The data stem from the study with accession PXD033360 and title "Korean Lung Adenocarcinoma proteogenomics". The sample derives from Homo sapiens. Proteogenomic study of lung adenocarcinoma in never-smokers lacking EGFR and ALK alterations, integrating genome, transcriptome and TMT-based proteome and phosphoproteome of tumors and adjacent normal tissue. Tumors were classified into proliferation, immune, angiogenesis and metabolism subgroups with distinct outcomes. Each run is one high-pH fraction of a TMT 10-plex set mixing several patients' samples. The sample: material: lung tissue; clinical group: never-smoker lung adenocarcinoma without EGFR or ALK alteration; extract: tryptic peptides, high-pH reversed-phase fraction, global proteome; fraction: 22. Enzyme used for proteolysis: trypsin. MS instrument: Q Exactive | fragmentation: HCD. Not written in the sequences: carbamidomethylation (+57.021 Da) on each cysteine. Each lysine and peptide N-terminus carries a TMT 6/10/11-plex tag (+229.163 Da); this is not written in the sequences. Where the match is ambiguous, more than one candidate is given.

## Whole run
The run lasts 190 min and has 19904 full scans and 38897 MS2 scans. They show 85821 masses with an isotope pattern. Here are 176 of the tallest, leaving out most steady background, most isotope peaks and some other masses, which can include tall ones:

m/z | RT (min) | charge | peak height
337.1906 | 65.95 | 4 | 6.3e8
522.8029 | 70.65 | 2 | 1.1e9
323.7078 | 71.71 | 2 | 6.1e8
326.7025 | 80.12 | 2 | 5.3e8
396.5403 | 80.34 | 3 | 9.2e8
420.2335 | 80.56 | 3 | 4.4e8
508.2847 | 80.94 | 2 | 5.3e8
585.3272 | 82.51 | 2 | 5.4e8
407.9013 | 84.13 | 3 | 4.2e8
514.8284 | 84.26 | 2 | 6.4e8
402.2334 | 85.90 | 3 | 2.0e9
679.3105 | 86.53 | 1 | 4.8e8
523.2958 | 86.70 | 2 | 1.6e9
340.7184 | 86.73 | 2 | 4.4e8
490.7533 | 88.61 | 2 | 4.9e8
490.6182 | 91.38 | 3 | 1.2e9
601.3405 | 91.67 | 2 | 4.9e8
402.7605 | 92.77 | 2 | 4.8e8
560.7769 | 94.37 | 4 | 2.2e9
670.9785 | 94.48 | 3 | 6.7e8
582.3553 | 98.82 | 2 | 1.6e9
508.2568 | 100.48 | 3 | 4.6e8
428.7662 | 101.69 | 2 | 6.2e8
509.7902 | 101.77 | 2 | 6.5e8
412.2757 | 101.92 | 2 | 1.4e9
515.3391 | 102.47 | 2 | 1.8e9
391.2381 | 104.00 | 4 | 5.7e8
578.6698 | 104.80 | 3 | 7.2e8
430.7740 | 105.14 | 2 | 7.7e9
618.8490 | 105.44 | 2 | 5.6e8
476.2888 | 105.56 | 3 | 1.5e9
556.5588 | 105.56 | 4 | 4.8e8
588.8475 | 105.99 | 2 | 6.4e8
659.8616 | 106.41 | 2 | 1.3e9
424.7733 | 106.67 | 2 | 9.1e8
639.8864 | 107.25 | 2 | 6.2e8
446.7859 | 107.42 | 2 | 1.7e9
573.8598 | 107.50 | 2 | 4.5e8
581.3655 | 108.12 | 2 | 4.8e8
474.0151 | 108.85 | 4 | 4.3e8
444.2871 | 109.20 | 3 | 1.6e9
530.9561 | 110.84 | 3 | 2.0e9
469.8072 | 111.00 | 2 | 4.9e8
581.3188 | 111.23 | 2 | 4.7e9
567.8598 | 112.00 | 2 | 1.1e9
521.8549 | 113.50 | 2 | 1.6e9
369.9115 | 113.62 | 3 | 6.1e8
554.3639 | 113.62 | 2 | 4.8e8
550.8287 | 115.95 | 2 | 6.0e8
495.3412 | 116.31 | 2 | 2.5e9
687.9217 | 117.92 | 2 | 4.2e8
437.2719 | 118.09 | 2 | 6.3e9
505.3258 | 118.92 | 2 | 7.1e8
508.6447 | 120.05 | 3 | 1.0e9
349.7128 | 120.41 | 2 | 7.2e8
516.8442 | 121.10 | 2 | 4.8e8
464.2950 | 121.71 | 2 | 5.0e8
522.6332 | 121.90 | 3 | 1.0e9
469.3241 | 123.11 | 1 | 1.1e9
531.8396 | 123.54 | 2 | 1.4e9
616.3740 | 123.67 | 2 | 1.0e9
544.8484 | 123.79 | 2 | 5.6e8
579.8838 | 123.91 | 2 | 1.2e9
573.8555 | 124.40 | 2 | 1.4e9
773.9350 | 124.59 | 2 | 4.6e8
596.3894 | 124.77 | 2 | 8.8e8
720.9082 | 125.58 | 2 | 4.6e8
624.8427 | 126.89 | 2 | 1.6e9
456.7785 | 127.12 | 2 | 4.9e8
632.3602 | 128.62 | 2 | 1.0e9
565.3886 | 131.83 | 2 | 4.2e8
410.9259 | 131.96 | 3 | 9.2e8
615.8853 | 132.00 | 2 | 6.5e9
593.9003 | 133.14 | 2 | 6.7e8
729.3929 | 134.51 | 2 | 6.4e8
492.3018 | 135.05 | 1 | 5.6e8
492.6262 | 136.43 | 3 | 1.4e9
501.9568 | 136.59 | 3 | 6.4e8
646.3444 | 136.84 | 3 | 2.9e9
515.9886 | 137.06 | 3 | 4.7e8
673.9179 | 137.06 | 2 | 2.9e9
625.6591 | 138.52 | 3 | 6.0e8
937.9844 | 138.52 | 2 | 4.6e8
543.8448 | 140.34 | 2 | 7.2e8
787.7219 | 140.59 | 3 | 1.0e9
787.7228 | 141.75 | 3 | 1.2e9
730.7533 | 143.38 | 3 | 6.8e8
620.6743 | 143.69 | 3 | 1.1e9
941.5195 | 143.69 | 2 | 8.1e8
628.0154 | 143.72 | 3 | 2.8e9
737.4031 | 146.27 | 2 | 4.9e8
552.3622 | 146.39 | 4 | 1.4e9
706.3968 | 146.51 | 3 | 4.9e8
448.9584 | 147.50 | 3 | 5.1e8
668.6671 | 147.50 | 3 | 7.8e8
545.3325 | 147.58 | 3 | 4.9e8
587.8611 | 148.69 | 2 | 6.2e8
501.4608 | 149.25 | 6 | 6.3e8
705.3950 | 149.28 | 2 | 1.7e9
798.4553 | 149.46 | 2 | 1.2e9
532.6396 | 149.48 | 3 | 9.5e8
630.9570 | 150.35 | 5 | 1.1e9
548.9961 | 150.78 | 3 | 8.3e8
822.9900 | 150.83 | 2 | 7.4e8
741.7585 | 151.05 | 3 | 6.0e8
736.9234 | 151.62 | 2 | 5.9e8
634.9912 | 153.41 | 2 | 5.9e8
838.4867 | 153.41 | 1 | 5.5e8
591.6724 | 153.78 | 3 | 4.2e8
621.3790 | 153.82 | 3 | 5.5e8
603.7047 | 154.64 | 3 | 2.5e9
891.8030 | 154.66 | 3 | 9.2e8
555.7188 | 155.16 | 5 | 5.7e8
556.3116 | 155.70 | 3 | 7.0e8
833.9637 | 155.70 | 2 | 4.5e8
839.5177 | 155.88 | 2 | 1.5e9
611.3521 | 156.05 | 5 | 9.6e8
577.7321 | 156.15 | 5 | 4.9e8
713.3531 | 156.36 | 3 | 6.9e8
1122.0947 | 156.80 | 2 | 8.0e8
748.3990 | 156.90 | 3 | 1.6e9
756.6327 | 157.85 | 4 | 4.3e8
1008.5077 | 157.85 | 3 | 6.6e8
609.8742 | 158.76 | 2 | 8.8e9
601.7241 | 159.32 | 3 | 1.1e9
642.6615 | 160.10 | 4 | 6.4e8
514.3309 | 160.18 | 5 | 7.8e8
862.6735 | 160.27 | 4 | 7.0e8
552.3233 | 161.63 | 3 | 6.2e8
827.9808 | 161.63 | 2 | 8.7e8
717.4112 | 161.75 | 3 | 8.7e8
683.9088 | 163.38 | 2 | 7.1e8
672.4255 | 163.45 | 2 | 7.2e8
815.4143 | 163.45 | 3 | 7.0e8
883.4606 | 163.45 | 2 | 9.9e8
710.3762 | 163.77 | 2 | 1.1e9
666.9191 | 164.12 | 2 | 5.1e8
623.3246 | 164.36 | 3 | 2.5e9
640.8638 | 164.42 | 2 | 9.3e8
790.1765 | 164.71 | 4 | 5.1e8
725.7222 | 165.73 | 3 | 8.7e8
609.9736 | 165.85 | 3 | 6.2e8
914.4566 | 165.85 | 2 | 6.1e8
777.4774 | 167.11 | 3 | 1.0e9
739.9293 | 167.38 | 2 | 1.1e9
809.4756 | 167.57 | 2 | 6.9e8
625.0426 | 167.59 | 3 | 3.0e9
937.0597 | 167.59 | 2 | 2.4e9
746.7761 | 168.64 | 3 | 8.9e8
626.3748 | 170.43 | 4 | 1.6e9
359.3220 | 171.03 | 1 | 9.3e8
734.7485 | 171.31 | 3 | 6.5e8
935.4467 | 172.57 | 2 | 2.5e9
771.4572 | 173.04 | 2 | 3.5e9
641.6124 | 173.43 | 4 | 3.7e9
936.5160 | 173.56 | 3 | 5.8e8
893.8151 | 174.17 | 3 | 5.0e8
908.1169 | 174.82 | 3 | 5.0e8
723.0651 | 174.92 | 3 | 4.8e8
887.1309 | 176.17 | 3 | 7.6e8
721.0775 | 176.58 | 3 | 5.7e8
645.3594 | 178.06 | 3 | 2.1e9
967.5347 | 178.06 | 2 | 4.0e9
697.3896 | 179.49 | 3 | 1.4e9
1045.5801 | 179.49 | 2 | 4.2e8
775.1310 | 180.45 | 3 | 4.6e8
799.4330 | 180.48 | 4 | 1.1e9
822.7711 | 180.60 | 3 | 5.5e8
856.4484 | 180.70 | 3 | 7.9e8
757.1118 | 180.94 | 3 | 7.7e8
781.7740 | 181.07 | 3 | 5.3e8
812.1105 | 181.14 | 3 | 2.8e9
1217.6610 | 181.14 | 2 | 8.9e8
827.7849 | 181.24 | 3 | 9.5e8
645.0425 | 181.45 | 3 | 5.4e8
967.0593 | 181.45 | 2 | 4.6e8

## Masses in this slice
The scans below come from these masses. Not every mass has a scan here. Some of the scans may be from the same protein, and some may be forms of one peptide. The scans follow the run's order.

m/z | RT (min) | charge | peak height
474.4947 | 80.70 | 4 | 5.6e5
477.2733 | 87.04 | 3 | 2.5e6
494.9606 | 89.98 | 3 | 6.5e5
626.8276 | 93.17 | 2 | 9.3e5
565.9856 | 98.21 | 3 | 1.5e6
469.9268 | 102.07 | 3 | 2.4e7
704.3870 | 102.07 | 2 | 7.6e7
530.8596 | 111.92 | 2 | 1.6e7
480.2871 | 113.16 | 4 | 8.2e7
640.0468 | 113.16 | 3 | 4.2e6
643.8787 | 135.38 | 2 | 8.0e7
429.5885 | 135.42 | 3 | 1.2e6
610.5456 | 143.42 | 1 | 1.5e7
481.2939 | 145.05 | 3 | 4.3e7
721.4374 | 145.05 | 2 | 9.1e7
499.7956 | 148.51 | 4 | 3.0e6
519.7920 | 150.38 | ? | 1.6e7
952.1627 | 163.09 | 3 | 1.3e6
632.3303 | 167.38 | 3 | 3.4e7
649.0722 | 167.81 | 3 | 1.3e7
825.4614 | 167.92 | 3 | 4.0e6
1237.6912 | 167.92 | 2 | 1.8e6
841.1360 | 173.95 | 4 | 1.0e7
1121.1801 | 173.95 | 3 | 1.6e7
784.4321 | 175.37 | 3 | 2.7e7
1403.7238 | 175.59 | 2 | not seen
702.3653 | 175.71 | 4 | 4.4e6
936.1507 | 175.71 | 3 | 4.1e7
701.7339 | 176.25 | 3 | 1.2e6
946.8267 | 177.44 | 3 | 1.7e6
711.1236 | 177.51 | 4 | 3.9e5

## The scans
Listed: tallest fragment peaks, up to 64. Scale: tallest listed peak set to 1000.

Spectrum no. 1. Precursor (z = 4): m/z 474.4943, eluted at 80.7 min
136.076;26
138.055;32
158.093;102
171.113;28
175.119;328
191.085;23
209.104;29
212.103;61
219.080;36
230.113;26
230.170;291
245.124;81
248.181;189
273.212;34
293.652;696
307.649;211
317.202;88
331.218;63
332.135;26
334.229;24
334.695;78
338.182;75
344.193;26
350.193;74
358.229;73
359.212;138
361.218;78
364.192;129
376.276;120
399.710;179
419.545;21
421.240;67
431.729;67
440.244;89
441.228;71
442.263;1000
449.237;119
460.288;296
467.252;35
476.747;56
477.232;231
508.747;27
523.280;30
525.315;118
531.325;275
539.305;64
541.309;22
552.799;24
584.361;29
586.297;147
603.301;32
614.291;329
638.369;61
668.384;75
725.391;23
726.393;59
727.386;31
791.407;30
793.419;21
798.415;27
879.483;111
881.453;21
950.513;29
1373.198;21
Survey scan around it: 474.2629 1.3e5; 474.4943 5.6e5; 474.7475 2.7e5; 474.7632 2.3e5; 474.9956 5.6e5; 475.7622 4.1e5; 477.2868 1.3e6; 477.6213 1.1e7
Proposed peptide: SCHLAM(+15.99)APNHAVVSR (high)
From: Lactotransferrin (LTF, P02788)
Peak annotations:
614.29 b3+
175.12 y1+
460.29 y4+
230.17 cleaved tag
531.33 y5+
477.23 b2+
307.65 b3++
399.71 b5++
586.30 a3+
364.19 b4++
449.24 a2+
879.48 y8+
158.09 y1-NH3+
440.24 y8++
317.20 b1+
245.12 y2-NH3+
334.70 y6++
361.22 y3+
668.38 y6+
431.73 y8-NH3++
212.10 int(PN)
219.08 int(AM(+15.99))
467.25 y9-NH3++
209.10 int(HA)
950.51 y9+
171.11 int(AV)
508.75 b7++
798.42 b5+
344.19 y3-NH3+
191.09 int(AM(+15.99)-CO)
881.45 b6-CH4SO+

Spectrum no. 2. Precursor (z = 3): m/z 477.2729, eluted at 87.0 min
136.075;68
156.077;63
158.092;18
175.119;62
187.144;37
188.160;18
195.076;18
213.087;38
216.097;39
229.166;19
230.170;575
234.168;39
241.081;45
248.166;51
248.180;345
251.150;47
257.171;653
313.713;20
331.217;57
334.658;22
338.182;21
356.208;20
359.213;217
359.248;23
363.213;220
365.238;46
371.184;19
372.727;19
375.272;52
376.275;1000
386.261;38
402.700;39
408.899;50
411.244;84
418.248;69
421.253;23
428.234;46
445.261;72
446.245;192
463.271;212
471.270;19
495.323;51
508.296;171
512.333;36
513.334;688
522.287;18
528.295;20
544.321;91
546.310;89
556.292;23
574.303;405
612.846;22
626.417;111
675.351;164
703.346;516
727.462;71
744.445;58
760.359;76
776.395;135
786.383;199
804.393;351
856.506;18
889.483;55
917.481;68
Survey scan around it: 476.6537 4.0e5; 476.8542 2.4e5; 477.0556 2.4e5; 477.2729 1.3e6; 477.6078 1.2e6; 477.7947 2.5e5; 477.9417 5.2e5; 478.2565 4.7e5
Proposed peptide: ESQETLHK (high)
From: Integrin alpha-L (ITGAL, P20701)
Peak annotations:
376.28 y1+
513.33 y2+
257.17 y2++
230.17 cleaved tag
703.35 b4+
574.30 b3+
804.39 b5+
359.21 b1+
786.38 b5-H2O+
446.25 b2+
675.35 a4+
776.40 a5+
626.42 y3+
546.31 a3+
727.46 y4+
418.25 a2+
917.48 b6+
331.22 a1+
889.48 a6+
495.32 y2-H2O+
251.15 int(LH)
428.23 b2-H2O+
216.10 int(SQ)
556.29 b3-H2O+
359.25 y1-NH3+
313.71 y3++
471.27 precursor-H2O+++
856.51 y5+

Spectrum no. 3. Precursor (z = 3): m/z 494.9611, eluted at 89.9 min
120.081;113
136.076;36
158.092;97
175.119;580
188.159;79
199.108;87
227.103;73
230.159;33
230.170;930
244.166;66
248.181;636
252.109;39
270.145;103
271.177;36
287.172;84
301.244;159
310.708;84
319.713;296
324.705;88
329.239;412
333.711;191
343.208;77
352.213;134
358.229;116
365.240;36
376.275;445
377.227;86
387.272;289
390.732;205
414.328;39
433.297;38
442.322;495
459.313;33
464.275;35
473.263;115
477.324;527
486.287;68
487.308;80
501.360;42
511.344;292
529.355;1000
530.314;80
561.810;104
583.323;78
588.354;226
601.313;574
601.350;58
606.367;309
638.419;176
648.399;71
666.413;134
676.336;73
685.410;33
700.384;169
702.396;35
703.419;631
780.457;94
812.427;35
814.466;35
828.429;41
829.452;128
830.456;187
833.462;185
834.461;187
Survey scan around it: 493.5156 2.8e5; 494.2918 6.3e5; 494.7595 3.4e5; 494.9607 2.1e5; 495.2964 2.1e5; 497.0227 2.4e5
Proposed peptide: VISHNPETK (high)
From: Large ribosomal subunit protein uL2 (RPL8, P62917)
Peak annotations:
529.36 b3+
230.17 cleaved tag
703.42 y4+
477.32 y2+
442.32 b2+
376.28 y1+
329.24 b1+
606.37 y3+
511.34 b3-H2O+
588.35 y3-H2O+
390.73 b5++
333.71 b4++
638.42 a4+
301.24 a1+
352.21 y4++
666.41 b4+
780.46 b5+
324.71 b4-H2O++
199.11 int(PE-CO)
343.21 y4-H2O++
227.10 int(PE)
648.40 b4-H2O+
501.36 a3+
252.11 int(HN)
414.33 a2+
230.16 y2-H2O++
459.31 y2-H2O+
685.41 y4-H2O+

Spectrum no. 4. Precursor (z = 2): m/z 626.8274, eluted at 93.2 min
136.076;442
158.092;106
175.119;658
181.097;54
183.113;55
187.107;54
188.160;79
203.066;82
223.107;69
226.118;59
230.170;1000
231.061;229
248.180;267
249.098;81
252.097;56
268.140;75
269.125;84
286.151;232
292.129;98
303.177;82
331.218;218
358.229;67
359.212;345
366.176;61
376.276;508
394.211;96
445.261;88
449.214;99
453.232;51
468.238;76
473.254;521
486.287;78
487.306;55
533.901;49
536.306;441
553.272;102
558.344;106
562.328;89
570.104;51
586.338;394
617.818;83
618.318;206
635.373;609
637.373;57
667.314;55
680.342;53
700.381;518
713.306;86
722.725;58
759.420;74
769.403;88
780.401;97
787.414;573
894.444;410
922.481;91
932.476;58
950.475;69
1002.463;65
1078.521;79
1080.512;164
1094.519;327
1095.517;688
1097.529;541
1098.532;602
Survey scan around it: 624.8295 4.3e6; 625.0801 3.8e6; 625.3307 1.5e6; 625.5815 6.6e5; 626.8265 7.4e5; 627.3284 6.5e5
Proposed peptide: ENLNSYQR (high)
From: Pre-mRNA-splicing factor CWC22 homolog (CWC22, Q9HCG8)
Peak annotations:
230.17 cleaved tag
175.12 y1+
787.41 b5+
473.25 b2+
700.38 b4+
136.08 immonium Y
894.44 y7+
586.34 b3+
359.21 b1+
286.15 y2-NH3+
331.22 a1+
618.32 precursor-NH3++
558.34 a3+
158.09 y1-NH3+
553.27 y4+
449.21 y3-NH3+
292.13 int(YQ)
780.40 y6+
922.48 a6+
769.40 b5-H2O+
445.26 a2+
617.82 precursor-H2O++
303.18 y2+
759.42 a5+
950.48 b6+
667.31 y5+

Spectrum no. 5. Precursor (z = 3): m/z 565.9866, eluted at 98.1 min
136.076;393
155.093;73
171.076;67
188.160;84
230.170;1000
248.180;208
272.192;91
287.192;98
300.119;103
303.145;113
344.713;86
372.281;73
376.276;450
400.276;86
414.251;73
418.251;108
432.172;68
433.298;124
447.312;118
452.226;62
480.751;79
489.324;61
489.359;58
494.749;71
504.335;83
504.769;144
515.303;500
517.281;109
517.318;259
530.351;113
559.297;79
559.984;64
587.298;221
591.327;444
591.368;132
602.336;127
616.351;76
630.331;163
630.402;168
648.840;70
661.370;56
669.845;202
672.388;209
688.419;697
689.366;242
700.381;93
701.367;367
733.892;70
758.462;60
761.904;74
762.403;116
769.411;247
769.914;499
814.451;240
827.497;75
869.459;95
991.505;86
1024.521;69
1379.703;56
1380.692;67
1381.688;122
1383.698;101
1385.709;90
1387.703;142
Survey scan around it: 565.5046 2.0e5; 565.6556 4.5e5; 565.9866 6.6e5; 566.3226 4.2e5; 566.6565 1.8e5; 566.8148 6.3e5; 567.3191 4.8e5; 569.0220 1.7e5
Proposed peptide: GIDSSYRPSQK (high)
From: Integrator complex subunit 12 (INTS12, Q96CB8)
Peak annotations:
230.17 cleaved tag
688.42 y4+
515.30 b3+
376.28 y1+
591.33 y8++
136.08 immonium Y
689.37 b5+
504.77 b7++
591.37 y3+
602.34 b4+
287.19 b1+
344.71 y4++
400.28 b2+
991.51 b7-NH3+
504.34 y2+
827.50 y5-NH3+
414.25 y5-NH3++
372.28 a2+
648.84 y9++
559.98 precursor-H2O+++
661.37 a5+

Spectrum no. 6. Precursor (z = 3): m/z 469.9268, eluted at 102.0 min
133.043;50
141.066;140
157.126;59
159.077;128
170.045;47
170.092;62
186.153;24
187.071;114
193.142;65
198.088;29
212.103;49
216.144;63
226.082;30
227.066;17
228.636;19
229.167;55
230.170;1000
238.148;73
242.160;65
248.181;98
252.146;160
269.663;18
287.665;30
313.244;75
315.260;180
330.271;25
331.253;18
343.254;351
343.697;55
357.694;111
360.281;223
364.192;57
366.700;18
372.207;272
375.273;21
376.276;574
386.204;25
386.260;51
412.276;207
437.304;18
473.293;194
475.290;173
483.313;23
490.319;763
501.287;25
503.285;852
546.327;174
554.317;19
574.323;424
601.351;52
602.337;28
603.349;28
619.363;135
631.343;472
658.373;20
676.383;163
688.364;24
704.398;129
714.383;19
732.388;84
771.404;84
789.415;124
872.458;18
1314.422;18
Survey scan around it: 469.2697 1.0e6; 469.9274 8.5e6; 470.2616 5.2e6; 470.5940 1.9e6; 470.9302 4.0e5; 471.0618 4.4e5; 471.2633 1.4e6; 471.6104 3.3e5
Proposed peptide: LCAGTGENK (high)
From: Lactotransferrin (LTF, P02788)
Peak annotations:
230.17 cleaved tag
503.29 b2+
490.32 y2+
376.28 y1+
631.34 b4+
574.32 b3+
343.25 b1+
473.29 y2-NH3+
315.26 a1+
546.33 a3+
475.29 a2+
676.38 y4+
141.07 int(GT-H2O)
619.36 y3+
704.40 a5+
159.08 int(GT)
789.42 b6+
187.07 int(GE)
771.40 b6-H2O+
732.39 b5+
601.35 y3-H2O+
133.04 immonium C(cam)
603.35 a4+
602.34 y3-NH3+
658.37 y4-H2O+
714.38 b5-H2O+

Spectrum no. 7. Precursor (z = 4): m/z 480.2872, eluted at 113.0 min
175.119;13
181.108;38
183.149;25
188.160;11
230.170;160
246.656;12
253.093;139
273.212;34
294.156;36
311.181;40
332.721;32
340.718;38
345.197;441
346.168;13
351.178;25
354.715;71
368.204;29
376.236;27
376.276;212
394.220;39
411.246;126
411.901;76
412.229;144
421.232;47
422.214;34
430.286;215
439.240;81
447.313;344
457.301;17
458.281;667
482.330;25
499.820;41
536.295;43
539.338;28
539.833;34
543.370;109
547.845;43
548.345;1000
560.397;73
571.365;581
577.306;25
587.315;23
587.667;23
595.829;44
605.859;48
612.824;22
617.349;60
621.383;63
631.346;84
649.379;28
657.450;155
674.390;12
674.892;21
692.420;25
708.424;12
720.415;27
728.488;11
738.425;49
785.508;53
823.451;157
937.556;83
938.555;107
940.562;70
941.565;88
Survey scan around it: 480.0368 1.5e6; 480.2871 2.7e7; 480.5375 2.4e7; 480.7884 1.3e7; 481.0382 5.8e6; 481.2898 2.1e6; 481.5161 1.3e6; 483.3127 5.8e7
Proposed peptide: DIIHDPGRGAPLAK (high)
From: Large ribosomal subunit protein uL2 (RPL8, P62917)
Peak annotations:
548.35 y9++
458.28 b2+
571.37 b3+
345.20 b1+
447.31 y2+
430.29 a2+
376.28 y1+
230.17 cleaved tag
823.45 b5+
657.45 y4+
412.23 b5++
253.09 int(HD)
543.37 a3+
631.35 b10++
439.24 int(PGRGA)
560.40 y3+
354.72 b4++
785.51 y6+
605.86 y10++
421.23 b10+++
595.83 b9++
536.30 int(PGRGAP)
499.82 y8++
311.18 int(PGR)
539.83 y9-NH3++
368.20 int(PGRG)
587.32 b9-NH3++
674.39 y11++
708.42 b4+
728.49 y5+

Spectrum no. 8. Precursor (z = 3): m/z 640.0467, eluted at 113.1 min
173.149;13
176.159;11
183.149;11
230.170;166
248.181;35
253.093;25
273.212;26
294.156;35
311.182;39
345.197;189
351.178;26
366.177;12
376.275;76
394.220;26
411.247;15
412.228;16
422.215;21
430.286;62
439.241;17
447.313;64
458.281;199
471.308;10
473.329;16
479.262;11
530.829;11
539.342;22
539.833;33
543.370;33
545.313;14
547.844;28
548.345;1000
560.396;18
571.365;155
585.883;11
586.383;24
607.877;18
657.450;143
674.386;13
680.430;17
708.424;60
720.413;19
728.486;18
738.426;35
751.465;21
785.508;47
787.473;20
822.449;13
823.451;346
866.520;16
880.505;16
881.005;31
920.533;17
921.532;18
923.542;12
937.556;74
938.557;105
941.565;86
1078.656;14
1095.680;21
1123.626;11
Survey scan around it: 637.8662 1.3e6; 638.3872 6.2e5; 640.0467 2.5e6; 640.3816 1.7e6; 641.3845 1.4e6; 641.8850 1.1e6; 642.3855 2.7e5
The same neutral mass as scan 7, in a different charge state and at about the same time. Recurring here: scan 7's y1+, y2+, y3+, y4+, y5+, y6+, y9++ and y11++.
Proposed peptide: DIIHDPGRGAPLAK (high)
From: Large ribosomal subunit protein uL2 (RPL8, P62917)
Peak annotations:
548.35 y9++
823.45 b5+
458.28 b2+
345.20 b1+
230.17 cleaved tag
571.37 b3+
657.45 y4+
376.28 y1+
447.31 y2+
430.29 a2+
708.42 b4+
785.51 y6+
311.18 int(PGR)
543.37 a3+
539.83 y9-NH3++
253.09 int(HD)
1095.68 y9+
787.47 y13++
560.40 y3+
728.49 y5+
680.43 a4+
439.24 int(PGRGA)
412.23 b5++
1078.66 y9-NH3+
674.39 y11++
366.18 int(IHD)
479.26 int(IIHD)
471.31 y7++

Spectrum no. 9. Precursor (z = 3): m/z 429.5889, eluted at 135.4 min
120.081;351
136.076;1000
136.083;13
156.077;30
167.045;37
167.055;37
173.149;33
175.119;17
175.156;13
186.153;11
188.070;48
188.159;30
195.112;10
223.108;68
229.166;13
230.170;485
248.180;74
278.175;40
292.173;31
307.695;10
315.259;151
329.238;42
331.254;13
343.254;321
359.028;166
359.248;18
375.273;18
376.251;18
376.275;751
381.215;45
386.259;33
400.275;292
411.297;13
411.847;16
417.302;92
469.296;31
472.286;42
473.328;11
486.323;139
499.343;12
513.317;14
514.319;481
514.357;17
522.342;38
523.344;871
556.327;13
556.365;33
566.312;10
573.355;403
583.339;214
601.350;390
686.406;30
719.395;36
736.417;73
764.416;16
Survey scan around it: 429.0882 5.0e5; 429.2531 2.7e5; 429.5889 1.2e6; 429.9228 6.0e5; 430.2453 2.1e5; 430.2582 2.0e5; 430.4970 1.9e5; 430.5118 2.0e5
Proposed peptide: IGNSYFK (high)
From: Stress-induced-phosphoprotein 1 (STIP1, P31948)
Peak annotations:
136.08 immonium Y
523.34 y2+
376.28 y1+
230.17 cleaved tag
514.32 b3+
573.36 a4+
601.35 b4+
120.08 immonium F
343.25 b1+
400.28 b2+
583.34 b4-H2O+
315.26 a1+
486.32 a3+
736.42 a5+
686.41 y3+
359.25 y1-NH3+
764.42 b5+

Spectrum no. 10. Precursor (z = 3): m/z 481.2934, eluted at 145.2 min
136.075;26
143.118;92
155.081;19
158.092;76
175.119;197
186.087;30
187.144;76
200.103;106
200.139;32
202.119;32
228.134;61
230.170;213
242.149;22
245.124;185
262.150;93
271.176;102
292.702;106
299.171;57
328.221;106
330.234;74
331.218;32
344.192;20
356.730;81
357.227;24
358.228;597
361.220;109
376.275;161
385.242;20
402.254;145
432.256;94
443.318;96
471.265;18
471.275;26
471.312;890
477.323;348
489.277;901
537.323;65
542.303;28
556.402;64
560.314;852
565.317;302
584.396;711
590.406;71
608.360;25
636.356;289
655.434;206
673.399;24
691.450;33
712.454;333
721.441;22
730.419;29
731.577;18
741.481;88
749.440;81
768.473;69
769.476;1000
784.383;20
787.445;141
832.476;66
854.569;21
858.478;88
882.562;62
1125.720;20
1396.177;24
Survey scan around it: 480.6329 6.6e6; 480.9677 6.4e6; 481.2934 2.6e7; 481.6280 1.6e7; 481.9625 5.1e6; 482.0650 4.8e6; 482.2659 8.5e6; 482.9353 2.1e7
Proposed peptide: QLLAGGIAGAVSR (high)
From: Mitochondrial adenyl nucleotide antiporter SLC25A24 (SLC25A24, Q6NUK1)
Peak annotations:
769.48 b6+
489.28 y5+
471.31 b2+
560.31 y6+
584.40 b3+
358.23 b1+
712.45 b5+
230.17 cleaved tag
655.43 b4+
175.12 y1+
245.12 y2-NH3+
787.45 y9+
361.22 y3+
200.10 int(AGA)
443.32 a2+
432.26 y4+
262.15 y2+
741.48 a6+
858.48 y10+
158.09 y1-NH3+
330.23 a1+
556.40 a3+
882.56 b7+
228.13 int(GGI)
299.17 int(LAGG)
186.09 int(AGG)
730.42 y8+
542.30 y6-H2O+
673.40 y7+
242.15 int(LAG)
721.44 precursor++
854.57 a7+
344.19 y3-NH3+
471.27 y5-H2O+

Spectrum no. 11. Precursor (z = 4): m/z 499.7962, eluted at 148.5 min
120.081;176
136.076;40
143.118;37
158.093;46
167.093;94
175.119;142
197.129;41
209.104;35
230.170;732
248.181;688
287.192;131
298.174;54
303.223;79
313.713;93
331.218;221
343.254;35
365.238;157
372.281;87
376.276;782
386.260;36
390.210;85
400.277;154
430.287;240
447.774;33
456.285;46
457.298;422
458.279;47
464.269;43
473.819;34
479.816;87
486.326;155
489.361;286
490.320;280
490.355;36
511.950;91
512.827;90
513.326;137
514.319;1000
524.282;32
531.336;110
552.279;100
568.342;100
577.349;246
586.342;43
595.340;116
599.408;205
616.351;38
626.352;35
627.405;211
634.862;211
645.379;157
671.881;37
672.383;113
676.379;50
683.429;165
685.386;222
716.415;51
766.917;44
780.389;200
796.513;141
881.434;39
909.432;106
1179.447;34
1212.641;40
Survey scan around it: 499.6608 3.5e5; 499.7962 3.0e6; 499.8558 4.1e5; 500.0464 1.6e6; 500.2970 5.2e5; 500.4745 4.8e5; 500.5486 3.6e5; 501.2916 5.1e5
Proposed peptide: GLGGLTDELREHLK (high)
From: Pre-mRNA-splicing factor CWC22 homolog (CWC22, Q9HCG8)
Peak annotations:
514.32 b4+
376.28 y1+
230.17 cleaved tag
457.30 b3+
489.36 y2+
577.35 y7++
685.39 y9++
627.41 b5+
634.86 y8++
599.41 a5+
486.33 a4+
400.28 b2+
287.19 b1+
568.34 y7-H2O++
313.71 y3++
512.83 y6++
372.28 a2+
676.38 y9-H2O++
456.29 y5++
626.35 y8-NH3++
447.77 y5-NH3++

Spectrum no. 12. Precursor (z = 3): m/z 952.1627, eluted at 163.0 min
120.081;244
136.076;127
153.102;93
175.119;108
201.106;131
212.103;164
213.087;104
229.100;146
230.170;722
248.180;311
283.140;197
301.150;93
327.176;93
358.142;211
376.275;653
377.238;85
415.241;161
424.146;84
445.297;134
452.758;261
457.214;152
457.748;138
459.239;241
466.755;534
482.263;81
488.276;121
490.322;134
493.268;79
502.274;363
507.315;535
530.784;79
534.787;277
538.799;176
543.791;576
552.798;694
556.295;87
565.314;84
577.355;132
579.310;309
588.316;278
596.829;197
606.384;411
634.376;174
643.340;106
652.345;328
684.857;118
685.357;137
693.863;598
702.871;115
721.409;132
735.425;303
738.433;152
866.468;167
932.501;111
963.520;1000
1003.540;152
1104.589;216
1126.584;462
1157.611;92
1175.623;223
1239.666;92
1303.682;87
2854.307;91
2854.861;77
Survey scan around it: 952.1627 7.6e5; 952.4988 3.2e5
Proposed peptide: FISGSM(+15.99)AGATAQTFIYPMEVMK (fairly high)
From: Mitochondrial adenyl nucleotide antiporter SLC25A24 (SLC25A24, Q6NUK1)
Peak annotations:
963.52 y6+
230.17 cleaved tag
376.28 y1+
507.32 y2+
1126.58 y7+
606.38 y3+
735.43 y4+
120.08 immonium F
1175.62 b11-CH4SO+
1104.59 b10-CH4SO+
358.14 int(PME)
283.14 int(TAQ-H2O)
634.38 b4+
866.47 y5+
1003.54 b9-CH4SO+
457.21 int(PMEV)
685.36 y9-NH3++
490.32 b2+
577.36 b3+
721.41 b5+
136.08 immonium Y
932.50 b8-CH4SO+
301.15 int(TAQ)
1239.67 y8+
1303.68 b12-CH4SO+
377.24 b1+
482.26 y6++

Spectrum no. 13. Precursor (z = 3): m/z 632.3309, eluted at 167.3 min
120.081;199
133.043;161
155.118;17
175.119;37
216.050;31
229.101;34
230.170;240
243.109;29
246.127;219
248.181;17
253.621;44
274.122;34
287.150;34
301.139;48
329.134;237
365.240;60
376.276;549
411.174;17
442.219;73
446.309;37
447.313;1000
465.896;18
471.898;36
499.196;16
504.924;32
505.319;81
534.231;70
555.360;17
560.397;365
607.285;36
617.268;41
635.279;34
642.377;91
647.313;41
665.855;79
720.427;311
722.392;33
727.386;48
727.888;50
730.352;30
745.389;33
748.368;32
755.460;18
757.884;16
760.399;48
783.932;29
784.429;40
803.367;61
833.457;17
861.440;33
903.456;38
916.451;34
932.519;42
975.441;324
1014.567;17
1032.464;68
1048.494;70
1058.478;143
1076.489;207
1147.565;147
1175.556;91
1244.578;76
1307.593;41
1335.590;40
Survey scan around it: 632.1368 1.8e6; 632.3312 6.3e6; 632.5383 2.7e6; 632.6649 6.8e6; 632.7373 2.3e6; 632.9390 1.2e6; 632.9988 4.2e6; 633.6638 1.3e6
Proposed peptide: no peptide assigned

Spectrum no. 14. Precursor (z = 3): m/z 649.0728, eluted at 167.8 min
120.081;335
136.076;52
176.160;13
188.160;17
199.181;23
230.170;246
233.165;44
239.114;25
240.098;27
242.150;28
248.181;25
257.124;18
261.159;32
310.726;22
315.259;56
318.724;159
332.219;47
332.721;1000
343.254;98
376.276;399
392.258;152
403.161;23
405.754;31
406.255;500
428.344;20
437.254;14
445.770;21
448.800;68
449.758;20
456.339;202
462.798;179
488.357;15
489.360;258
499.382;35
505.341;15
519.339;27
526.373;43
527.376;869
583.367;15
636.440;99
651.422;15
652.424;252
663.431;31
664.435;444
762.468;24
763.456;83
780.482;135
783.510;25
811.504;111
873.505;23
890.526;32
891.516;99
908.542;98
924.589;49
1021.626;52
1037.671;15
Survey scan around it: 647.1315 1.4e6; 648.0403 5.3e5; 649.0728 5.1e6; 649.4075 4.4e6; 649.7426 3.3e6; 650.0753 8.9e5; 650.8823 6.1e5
Proposed peptide: IIAHFLIQQYLK (high)
From: ATP-dependent DNA helicase Q1 (RECQL, P46063)
Peak annotations:
332.72 b4++
527.38 b3+
406.26 b5++
664.44 b4+
376.28 y1+
120.08 immonium F
489.36 y2+
652.42 y3+
230.17 cleaved tag
456.34 b2+
462.80 b6++
780.48 y4+
811.50 b5+
891.52 y5-NH3+
636.44 a4+
908.54 y5+
343.25 b1+
763.46 y4-NH3+
315.26 a1+
1021.63 y6+
136.08 immonium Y
924.59 b6+
233.17 int(FL-CO)
499.38 a3+
261.16 int(FL)
242.15 int(IQ)
519.34 b7++
783.51 a5+
762.47 y4-H2O+
428.34 a2+
257.12 int(QQ)
583.37 b8++
1037.67 b7+

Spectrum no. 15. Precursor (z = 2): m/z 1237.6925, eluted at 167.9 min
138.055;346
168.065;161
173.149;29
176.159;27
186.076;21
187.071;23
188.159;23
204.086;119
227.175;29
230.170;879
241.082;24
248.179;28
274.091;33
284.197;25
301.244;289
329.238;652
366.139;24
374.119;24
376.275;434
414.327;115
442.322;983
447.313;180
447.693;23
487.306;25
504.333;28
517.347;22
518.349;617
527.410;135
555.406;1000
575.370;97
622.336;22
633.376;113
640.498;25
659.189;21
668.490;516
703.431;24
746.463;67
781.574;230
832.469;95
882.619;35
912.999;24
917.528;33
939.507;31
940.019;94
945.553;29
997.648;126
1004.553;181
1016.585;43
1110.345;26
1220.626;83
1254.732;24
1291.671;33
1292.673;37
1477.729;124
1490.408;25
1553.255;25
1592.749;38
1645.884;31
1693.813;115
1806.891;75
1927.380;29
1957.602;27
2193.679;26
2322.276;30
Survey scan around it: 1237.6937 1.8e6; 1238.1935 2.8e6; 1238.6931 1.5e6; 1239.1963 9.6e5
Proposed peptide: VLIIITDGEATDSGNIDAAK (high)
From: Integrin alpha-L (ITGAL, P20701)
Peak annotations:
555.41 b3+
442.32 b2+
230.17 cleaved tag
329.24 b1+
518.35 y3+
668.49 b4+
376.28 y1+
301.24 a1+
781.57 b5+
1004.55 y8+
447.31 y2+
527.41 a3+
997.65 b7+
1477.73 y13+
1693.81 y15+
414.33 a2+
633.38 y4+
1220.63 y10+
1806.89 y16+
746.46 y5+
1592.75 y14+
1292.67 y11+ M+1
882.62 b6+
917.53 y7+
1291.67 y11+
227.18 int(LI)
640.50 a4+
187.07 int(GE)

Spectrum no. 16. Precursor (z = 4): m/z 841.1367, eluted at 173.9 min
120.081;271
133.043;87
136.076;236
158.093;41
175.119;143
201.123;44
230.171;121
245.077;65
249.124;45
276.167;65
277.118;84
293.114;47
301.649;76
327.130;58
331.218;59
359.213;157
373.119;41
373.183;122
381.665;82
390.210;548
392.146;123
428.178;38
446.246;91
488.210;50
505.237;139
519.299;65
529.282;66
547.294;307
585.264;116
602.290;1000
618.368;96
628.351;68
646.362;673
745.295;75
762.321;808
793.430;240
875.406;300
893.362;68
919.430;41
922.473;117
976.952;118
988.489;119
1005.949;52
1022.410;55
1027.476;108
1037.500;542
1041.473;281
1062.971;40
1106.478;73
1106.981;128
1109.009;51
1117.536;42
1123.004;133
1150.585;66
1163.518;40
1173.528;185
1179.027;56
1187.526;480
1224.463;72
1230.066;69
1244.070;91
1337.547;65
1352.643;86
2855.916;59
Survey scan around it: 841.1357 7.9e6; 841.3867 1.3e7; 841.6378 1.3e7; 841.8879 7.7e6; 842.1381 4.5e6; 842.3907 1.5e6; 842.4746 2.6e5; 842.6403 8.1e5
Proposed peptide: ESTVFEDLSDEAERDEYELLCPDNTR (high)
From: Lactotransferrin (LTF, P02788)
Peak annotations:
602.29 y5+
762.32 y6+
646.36 b4+
390.21 y3+
1037.50 b7+
1187.53 b18++
547.29 b3+
875.41 y7+
1041.47 b16++
120.08 immonium F
793.43 b5+
136.08 immonium Y
359.21 b1+
175.12 y1+
505.24 y4+
1123.00 b17++
1106.98 y18++ M+1
392.15 int(FED)
373.18 y3-NH3+
230.17 cleaved tag
988.49 y8+
976.95 b15++
922.47 b6+
585.26 y5-NH3+
618.37 a4+
1244.07 b19++
446.25 b2+
133.04 immonium C(cam)
1352.64 b10+
277.12 int(FE)
381.67 y6++
301.65 y5++
745.30 y6-NH3+
1106.48 y18++
628.35 b4-H2O+
529.28 b3-H2O+
1150.59 b8+
276.17 y2+
245.08 int(ED)
519.30 a3+
331.22 a1+
327.13 int(PDN)
488.21 y4-NH3+
293.11 int(EY)
249.12 int(FE-CO)
201.12 int(TV)
1117.54 y9+
919.43 b14++
158.09 y1-NH3+
373.12 int(CPD)
1062.97 y17++
428.18 int(PDNT)

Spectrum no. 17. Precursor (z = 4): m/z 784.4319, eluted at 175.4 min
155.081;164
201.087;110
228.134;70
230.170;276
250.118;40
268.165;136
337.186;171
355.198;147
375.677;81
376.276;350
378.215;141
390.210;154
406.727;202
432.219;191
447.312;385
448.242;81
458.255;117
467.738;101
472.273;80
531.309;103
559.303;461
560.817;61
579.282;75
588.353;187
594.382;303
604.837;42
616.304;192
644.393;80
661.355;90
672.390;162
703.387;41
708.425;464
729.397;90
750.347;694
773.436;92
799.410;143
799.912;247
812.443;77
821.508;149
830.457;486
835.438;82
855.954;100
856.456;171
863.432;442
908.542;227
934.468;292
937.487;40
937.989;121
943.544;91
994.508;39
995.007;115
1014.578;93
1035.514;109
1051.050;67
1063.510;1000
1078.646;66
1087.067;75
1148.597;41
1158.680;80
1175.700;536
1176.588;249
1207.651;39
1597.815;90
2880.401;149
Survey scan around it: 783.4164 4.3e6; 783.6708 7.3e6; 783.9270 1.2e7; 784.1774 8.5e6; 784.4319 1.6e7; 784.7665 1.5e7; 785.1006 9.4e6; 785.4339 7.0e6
Proposed peptide: not identified

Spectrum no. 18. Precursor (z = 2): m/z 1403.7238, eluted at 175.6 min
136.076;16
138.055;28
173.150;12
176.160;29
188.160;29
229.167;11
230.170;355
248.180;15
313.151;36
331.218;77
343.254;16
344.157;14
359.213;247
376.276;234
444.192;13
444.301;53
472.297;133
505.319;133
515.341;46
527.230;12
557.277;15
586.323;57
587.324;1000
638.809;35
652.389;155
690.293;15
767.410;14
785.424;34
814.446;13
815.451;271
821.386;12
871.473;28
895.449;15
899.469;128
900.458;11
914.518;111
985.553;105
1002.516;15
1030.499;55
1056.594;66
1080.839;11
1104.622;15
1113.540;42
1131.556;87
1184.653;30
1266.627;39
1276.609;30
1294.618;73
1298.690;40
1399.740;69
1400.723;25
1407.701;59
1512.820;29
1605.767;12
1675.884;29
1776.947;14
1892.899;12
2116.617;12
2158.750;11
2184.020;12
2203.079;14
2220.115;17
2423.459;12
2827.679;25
Proposed peptide: ELDPTNMTYITNQAAVYFEK (high)
From: Stress-induced-phosphoprotein 1 (STIP1, P31948)
Peak annotations:
587.32 b3+
230.17 cleaved tag
815.45 y4+
359.21 b1+
376.28 y1+
652.39 y3+
505.32 y2+
472.30 b2+
899.47 b6+
914.52 y5+
985.55 y6+
1131.56 b8+
331.22 a1+
1294.62 b9+
1399.74 y10+
1056.59 y7+
1407.70 b10+
1030.50 b7+
444.30 a2+
1113.54 b8-H2O+
1298.69 y9+
1266.63 a9+
313.15 int(PTN)
785.42 b5+
1184.65 y8+
1276.61 b9-H2O+
1512.82 y11+
1675.88 y12+
871.47 a6+
2220.12 y17+
136.08 immonium Y
1002.52 y15-H2O++
2203.08 y17-NH3+
767.41 b5-H2O+
1776.95 y13+
344.16 int(TNQ)
444.19 int(PTNM)
1605.77 b12-NH3+

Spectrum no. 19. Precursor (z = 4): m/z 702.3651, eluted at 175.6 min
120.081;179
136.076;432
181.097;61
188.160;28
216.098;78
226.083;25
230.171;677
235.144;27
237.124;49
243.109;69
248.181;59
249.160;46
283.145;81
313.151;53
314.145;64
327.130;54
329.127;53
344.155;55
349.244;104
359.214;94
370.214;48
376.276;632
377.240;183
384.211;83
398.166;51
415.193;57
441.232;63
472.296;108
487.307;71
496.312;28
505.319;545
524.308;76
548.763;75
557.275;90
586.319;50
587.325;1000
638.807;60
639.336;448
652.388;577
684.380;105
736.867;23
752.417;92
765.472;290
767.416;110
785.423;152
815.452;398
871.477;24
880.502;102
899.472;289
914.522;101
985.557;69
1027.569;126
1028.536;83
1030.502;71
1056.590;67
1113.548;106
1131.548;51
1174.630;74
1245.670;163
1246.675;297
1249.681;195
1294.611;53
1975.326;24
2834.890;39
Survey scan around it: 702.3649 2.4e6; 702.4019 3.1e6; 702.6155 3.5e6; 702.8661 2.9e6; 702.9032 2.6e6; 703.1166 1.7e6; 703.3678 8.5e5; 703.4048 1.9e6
Same neutral mass as scan 18, at another charge and at about the same time. The peaks in common include scan 18's b9+, y1+, y2+, y3+, y4+, y5+, y6+ and y7+.
Proposed peptide: ELDPTNMTYITNQAAVYFEK (high)
From: Stress-induced-phosphoprotein 1 (STIP1, P31948)
Peak annotations:
587.33 b3+
230.17 cleaved tag
376.28 y1+
652.39 y3+
505.32 y2+
136.08 immonium Y
815.45 y4+
899.47 b6+
120.08 immonium F
785.42 b5+
767.42 b5-H2O+
472.30 b2+
1113.55 b8-H2O+
684.38 b4+
914.52 y5+
359.21 b1+
216.10 int(TN)
1030.50 b7+
487.31 y2-H2O+
985.56 y6+
243.11 int(NQ)
1056.59 y7+
314.15 int(NQA)
415.19 int(TNQA)
344.16 int(TNQ)
313.15 int(PTN)
1294.61 b9+
1131.55 b8+
871.48 a6+

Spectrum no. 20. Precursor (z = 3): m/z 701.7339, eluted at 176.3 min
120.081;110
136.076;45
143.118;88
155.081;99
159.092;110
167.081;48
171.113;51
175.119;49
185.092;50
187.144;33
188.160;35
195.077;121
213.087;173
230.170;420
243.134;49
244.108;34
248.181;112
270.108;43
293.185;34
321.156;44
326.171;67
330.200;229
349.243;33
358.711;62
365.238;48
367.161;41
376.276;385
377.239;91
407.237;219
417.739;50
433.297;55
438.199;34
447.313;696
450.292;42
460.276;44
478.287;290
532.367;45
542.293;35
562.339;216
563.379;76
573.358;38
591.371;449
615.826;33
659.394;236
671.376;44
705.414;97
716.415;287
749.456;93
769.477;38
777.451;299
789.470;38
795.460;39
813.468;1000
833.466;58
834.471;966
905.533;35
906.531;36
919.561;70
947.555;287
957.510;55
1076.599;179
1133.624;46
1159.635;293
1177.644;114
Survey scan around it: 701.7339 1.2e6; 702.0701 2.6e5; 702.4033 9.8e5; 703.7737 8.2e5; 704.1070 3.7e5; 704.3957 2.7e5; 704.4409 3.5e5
Proposed peptide: FTLWGLETIPGPDAK (high)
From: Ribonuclease H2 subunit C (RNASEH2C, Q8TDP1)
Peak annotations:
813.47 y6+
834.47 b5+
447.31 y2+
591.37 b3+
230.17 cleaved tag
376.28 y1+
777.45 b4+
1159.64 b8-H2O+
478.29 b2+
947.56 b6+
716.42 y5+
659.39 y4+
330.20 y4++
407.24 y6++
562.34 y3+
1076.60 b7+
213.09 int(PD)
1177.64 b8+
159.09 immonium W
120.08 immonium F
155.08 int(PG)
749.46 a4+
377.24 b1+
143.12 int(GL-CO)
563.38 a3+
919.56 a6+
358.71 y5++
171.11 int(GL)
185.09 int(PD-CO)
243.13 int(LE)
460.28 b2-H2O+
270.11 int(GPD)
450.29 a2+
367.16 int(PGPD)
795.46 y6-H2O+
573.36 b3-H2O+
438.20 int(PGPDA)
244.11 int(WG)
349.24 a1+

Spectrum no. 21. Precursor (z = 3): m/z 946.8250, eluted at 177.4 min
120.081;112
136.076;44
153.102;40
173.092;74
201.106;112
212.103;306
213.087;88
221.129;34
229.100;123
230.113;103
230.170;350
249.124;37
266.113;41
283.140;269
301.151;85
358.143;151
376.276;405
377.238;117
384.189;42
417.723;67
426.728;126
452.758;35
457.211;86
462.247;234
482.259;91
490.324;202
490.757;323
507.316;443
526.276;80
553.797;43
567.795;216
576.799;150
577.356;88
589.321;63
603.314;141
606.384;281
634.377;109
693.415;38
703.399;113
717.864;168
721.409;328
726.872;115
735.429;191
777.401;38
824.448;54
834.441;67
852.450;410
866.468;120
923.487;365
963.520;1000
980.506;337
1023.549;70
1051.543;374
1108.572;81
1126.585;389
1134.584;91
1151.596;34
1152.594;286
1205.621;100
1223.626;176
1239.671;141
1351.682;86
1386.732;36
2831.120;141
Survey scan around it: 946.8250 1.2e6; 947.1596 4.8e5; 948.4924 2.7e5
Compared with scan 12, the neutral mass is about 16.01 Da lighter. The peaks in common include scan 12's y2+, y3+, y4+, y5+, y6+, y6++, y7+ and y8+.
Proposed peptide: FISGSMAGATAQTFIYPMEVMK (high)
From: Mitochondrial adenyl nucleotide antiporter SLC25A24 (SLC25A24, Q6NUK1)
Peak annotations:
963.52 y6+
507.32 y2+
852.45 b6+
376.28 y1+
1126.59 y7+
1051.54 b9+
923.49 b7+
230.17 cleaved tag
980.51 b8+
721.41 b5+
212.10 int(QT-H2O)
1152.59 b10+
606.38 y3+
283.14 int(TAQ-H2O)
490.32 b2+
735.43 y4+
1223.63 b11+
358.14 int(PME)
1239.67 y8+
229.10 int(PM)
866.47 y5+
377.24 b1+
703.40 b5-H2O+
120.08 immonium F
201.11 int(PM-CO)
634.38 b4+
230.11 int(QT)
1205.62 b11-H2O+
1134.58 b10-H2O+
482.26 y6++
577.36 b3+
1351.68 b12+
457.21 int(PMEV)
301.15 int(TAQ)
1108.57 y7-H2O+
173.09 int(AT)
1023.55 a9+
834.44 b6-H2O+
824.45 a6+
136.08 immonium Y
693.42 a5+
249.12 int(TF)
1386.73 y9+
221.13 int(TF-CO)

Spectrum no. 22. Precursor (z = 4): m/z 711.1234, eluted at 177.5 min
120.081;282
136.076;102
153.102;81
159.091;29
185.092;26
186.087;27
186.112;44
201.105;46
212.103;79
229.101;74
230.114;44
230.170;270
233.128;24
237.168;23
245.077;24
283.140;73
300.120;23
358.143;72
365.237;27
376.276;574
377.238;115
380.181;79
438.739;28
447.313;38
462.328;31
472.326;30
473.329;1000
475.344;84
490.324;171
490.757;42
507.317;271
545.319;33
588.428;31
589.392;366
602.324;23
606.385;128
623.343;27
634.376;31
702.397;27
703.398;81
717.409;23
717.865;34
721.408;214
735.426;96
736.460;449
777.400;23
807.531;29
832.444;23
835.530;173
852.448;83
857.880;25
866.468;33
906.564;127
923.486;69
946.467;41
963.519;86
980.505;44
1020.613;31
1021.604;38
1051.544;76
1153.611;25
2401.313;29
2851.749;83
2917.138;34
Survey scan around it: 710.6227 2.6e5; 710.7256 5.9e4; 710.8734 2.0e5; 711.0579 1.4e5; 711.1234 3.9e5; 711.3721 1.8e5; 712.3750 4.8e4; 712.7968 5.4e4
Proposed peptide: FISGSMAGATAQTFIYPMEVMK selected as M+3 (high)
From: Mitochondrial adenyl nucleotide antiporter SLC25A24 (SLC25A24, Q6NUK1)
Peak annotations:
376.28 y1+
120.08 immonium F
507.32 y2+
230.17 cleaved tag
721.41 b5+
490.32 b2+
606.39 y3+
377.24 b1+
136.08 immonium Y
735.43 y4+
963.52 y6+
852.45 b6+
703.40 b5-H2O+
212.10 int(GAT-H2O)
1051.54 b9+
358.14 int(PME)
923.49 b7+
230.11 int(GAT)
980.51 b8+
866.47 y5+
462.33 a2+
634.38 b4+

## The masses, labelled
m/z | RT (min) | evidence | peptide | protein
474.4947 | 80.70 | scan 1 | SCHLAM(+15.99)APNHAVVSR | LTF
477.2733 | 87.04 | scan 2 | ESQETLHK | ITGAL
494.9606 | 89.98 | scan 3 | VISHNPETK | RPL8
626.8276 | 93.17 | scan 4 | ENLNSYQR | CWC22
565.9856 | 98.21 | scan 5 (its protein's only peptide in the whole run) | GIDSSYRPSQK | INTS12 (rests on one peptide)
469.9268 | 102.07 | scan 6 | LCAGTGENK | LTF
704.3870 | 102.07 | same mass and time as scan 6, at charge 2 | LCAGTGENK | LTF
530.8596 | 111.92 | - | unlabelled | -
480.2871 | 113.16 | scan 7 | DIIHDPGRGAPLAK | RPL8
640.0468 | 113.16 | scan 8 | DIIHDPGRGAPLAK | RPL8
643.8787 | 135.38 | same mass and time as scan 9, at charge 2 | IGNSYFK | STIP1
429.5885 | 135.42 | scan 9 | IGNSYFK | STIP1
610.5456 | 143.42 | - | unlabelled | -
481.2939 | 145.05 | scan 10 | QLLAGGIAGAVSR | SLC25A24
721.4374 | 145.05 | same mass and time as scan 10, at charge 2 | QLLAGGIAGAVSR | SLC25A24
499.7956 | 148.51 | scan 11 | GLGGLTDELREHLK | CWC22
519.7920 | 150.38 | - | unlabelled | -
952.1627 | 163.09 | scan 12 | FISGSM(+15.99)AGATAQTFIYPMEVMK | SLC25A24
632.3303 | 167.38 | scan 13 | unlabelled | -
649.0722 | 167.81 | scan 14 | IIAHFLIQQYLK | RECQL
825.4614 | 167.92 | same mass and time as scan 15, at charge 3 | VLIIITDGEATDSGNIDAAK | ITGAL
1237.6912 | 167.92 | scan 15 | VLIIITDGEATDSGNIDAAK | ITGAL
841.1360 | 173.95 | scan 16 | ESTVFEDLSDEAERDEYELLCPDNTR | LTF
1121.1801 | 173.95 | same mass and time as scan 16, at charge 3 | ESTVFEDLSDEAERDEYELLCPDNTR | LTF
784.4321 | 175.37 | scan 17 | unlabelled | -
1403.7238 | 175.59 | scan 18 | ELDPTNMTYITNQAAVYFEK | STIP1
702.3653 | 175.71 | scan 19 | ELDPTNMTYITNQAAVYFEK | STIP1
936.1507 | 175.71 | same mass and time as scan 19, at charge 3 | ELDPTNMTYITNQAAVYFEK | STIP1
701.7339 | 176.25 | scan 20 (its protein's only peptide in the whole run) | FTLWGLETIPGPDAK | RNASEH2C (rests on one peptide)
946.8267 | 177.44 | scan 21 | FISGSMAGATAQTFIYPMEVMK | SLC25A24
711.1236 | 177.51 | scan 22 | FISGSMAGATAQTFIYPMEVMK selected as M+3 | SLC25A24

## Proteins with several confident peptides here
- Scans 1, 6 and 16: 3 peptides of Lactotransferrin (LTF, P02788). These scans cover residues 191-199, 230-255 and 607-621 of its 710 residues.
- Scans 2 and 15: 2 peptides of Integrin alpha-L (ITGAL, P20701). These scans cover residues 258-277 and 294-301 of its 1170 residues.
- Scans 3, 7 and 8: 2 peptides of Large ribosomal subunit protein uL2 (RPL8, P62917). These scans cover residues 47-60 and 136-144 of its 257 residues.
- Scans 4 and 11: 2 peptides of Pre-mRNA-splicing factor CWC22 homolog (CWC22, Q9HCG8). These scans cover residues 18-25 and 635-648 of its 908 residues.
- Scans 9, 18 and 19: 2 peptides of Stress-induced-phosphoprotein 1 (STIP1, P31948). These scans cover residues 253-272 and 306-312 of its 543 residues.
- Scans 10, 12, 21 and 22: 2 peptides of Mitochondrial adenyl nucleotide antiporter SLC25A24 (SLC25A24, Q6NUK1). These scans cover residues 197-209 and 292-313 of its 477 residues.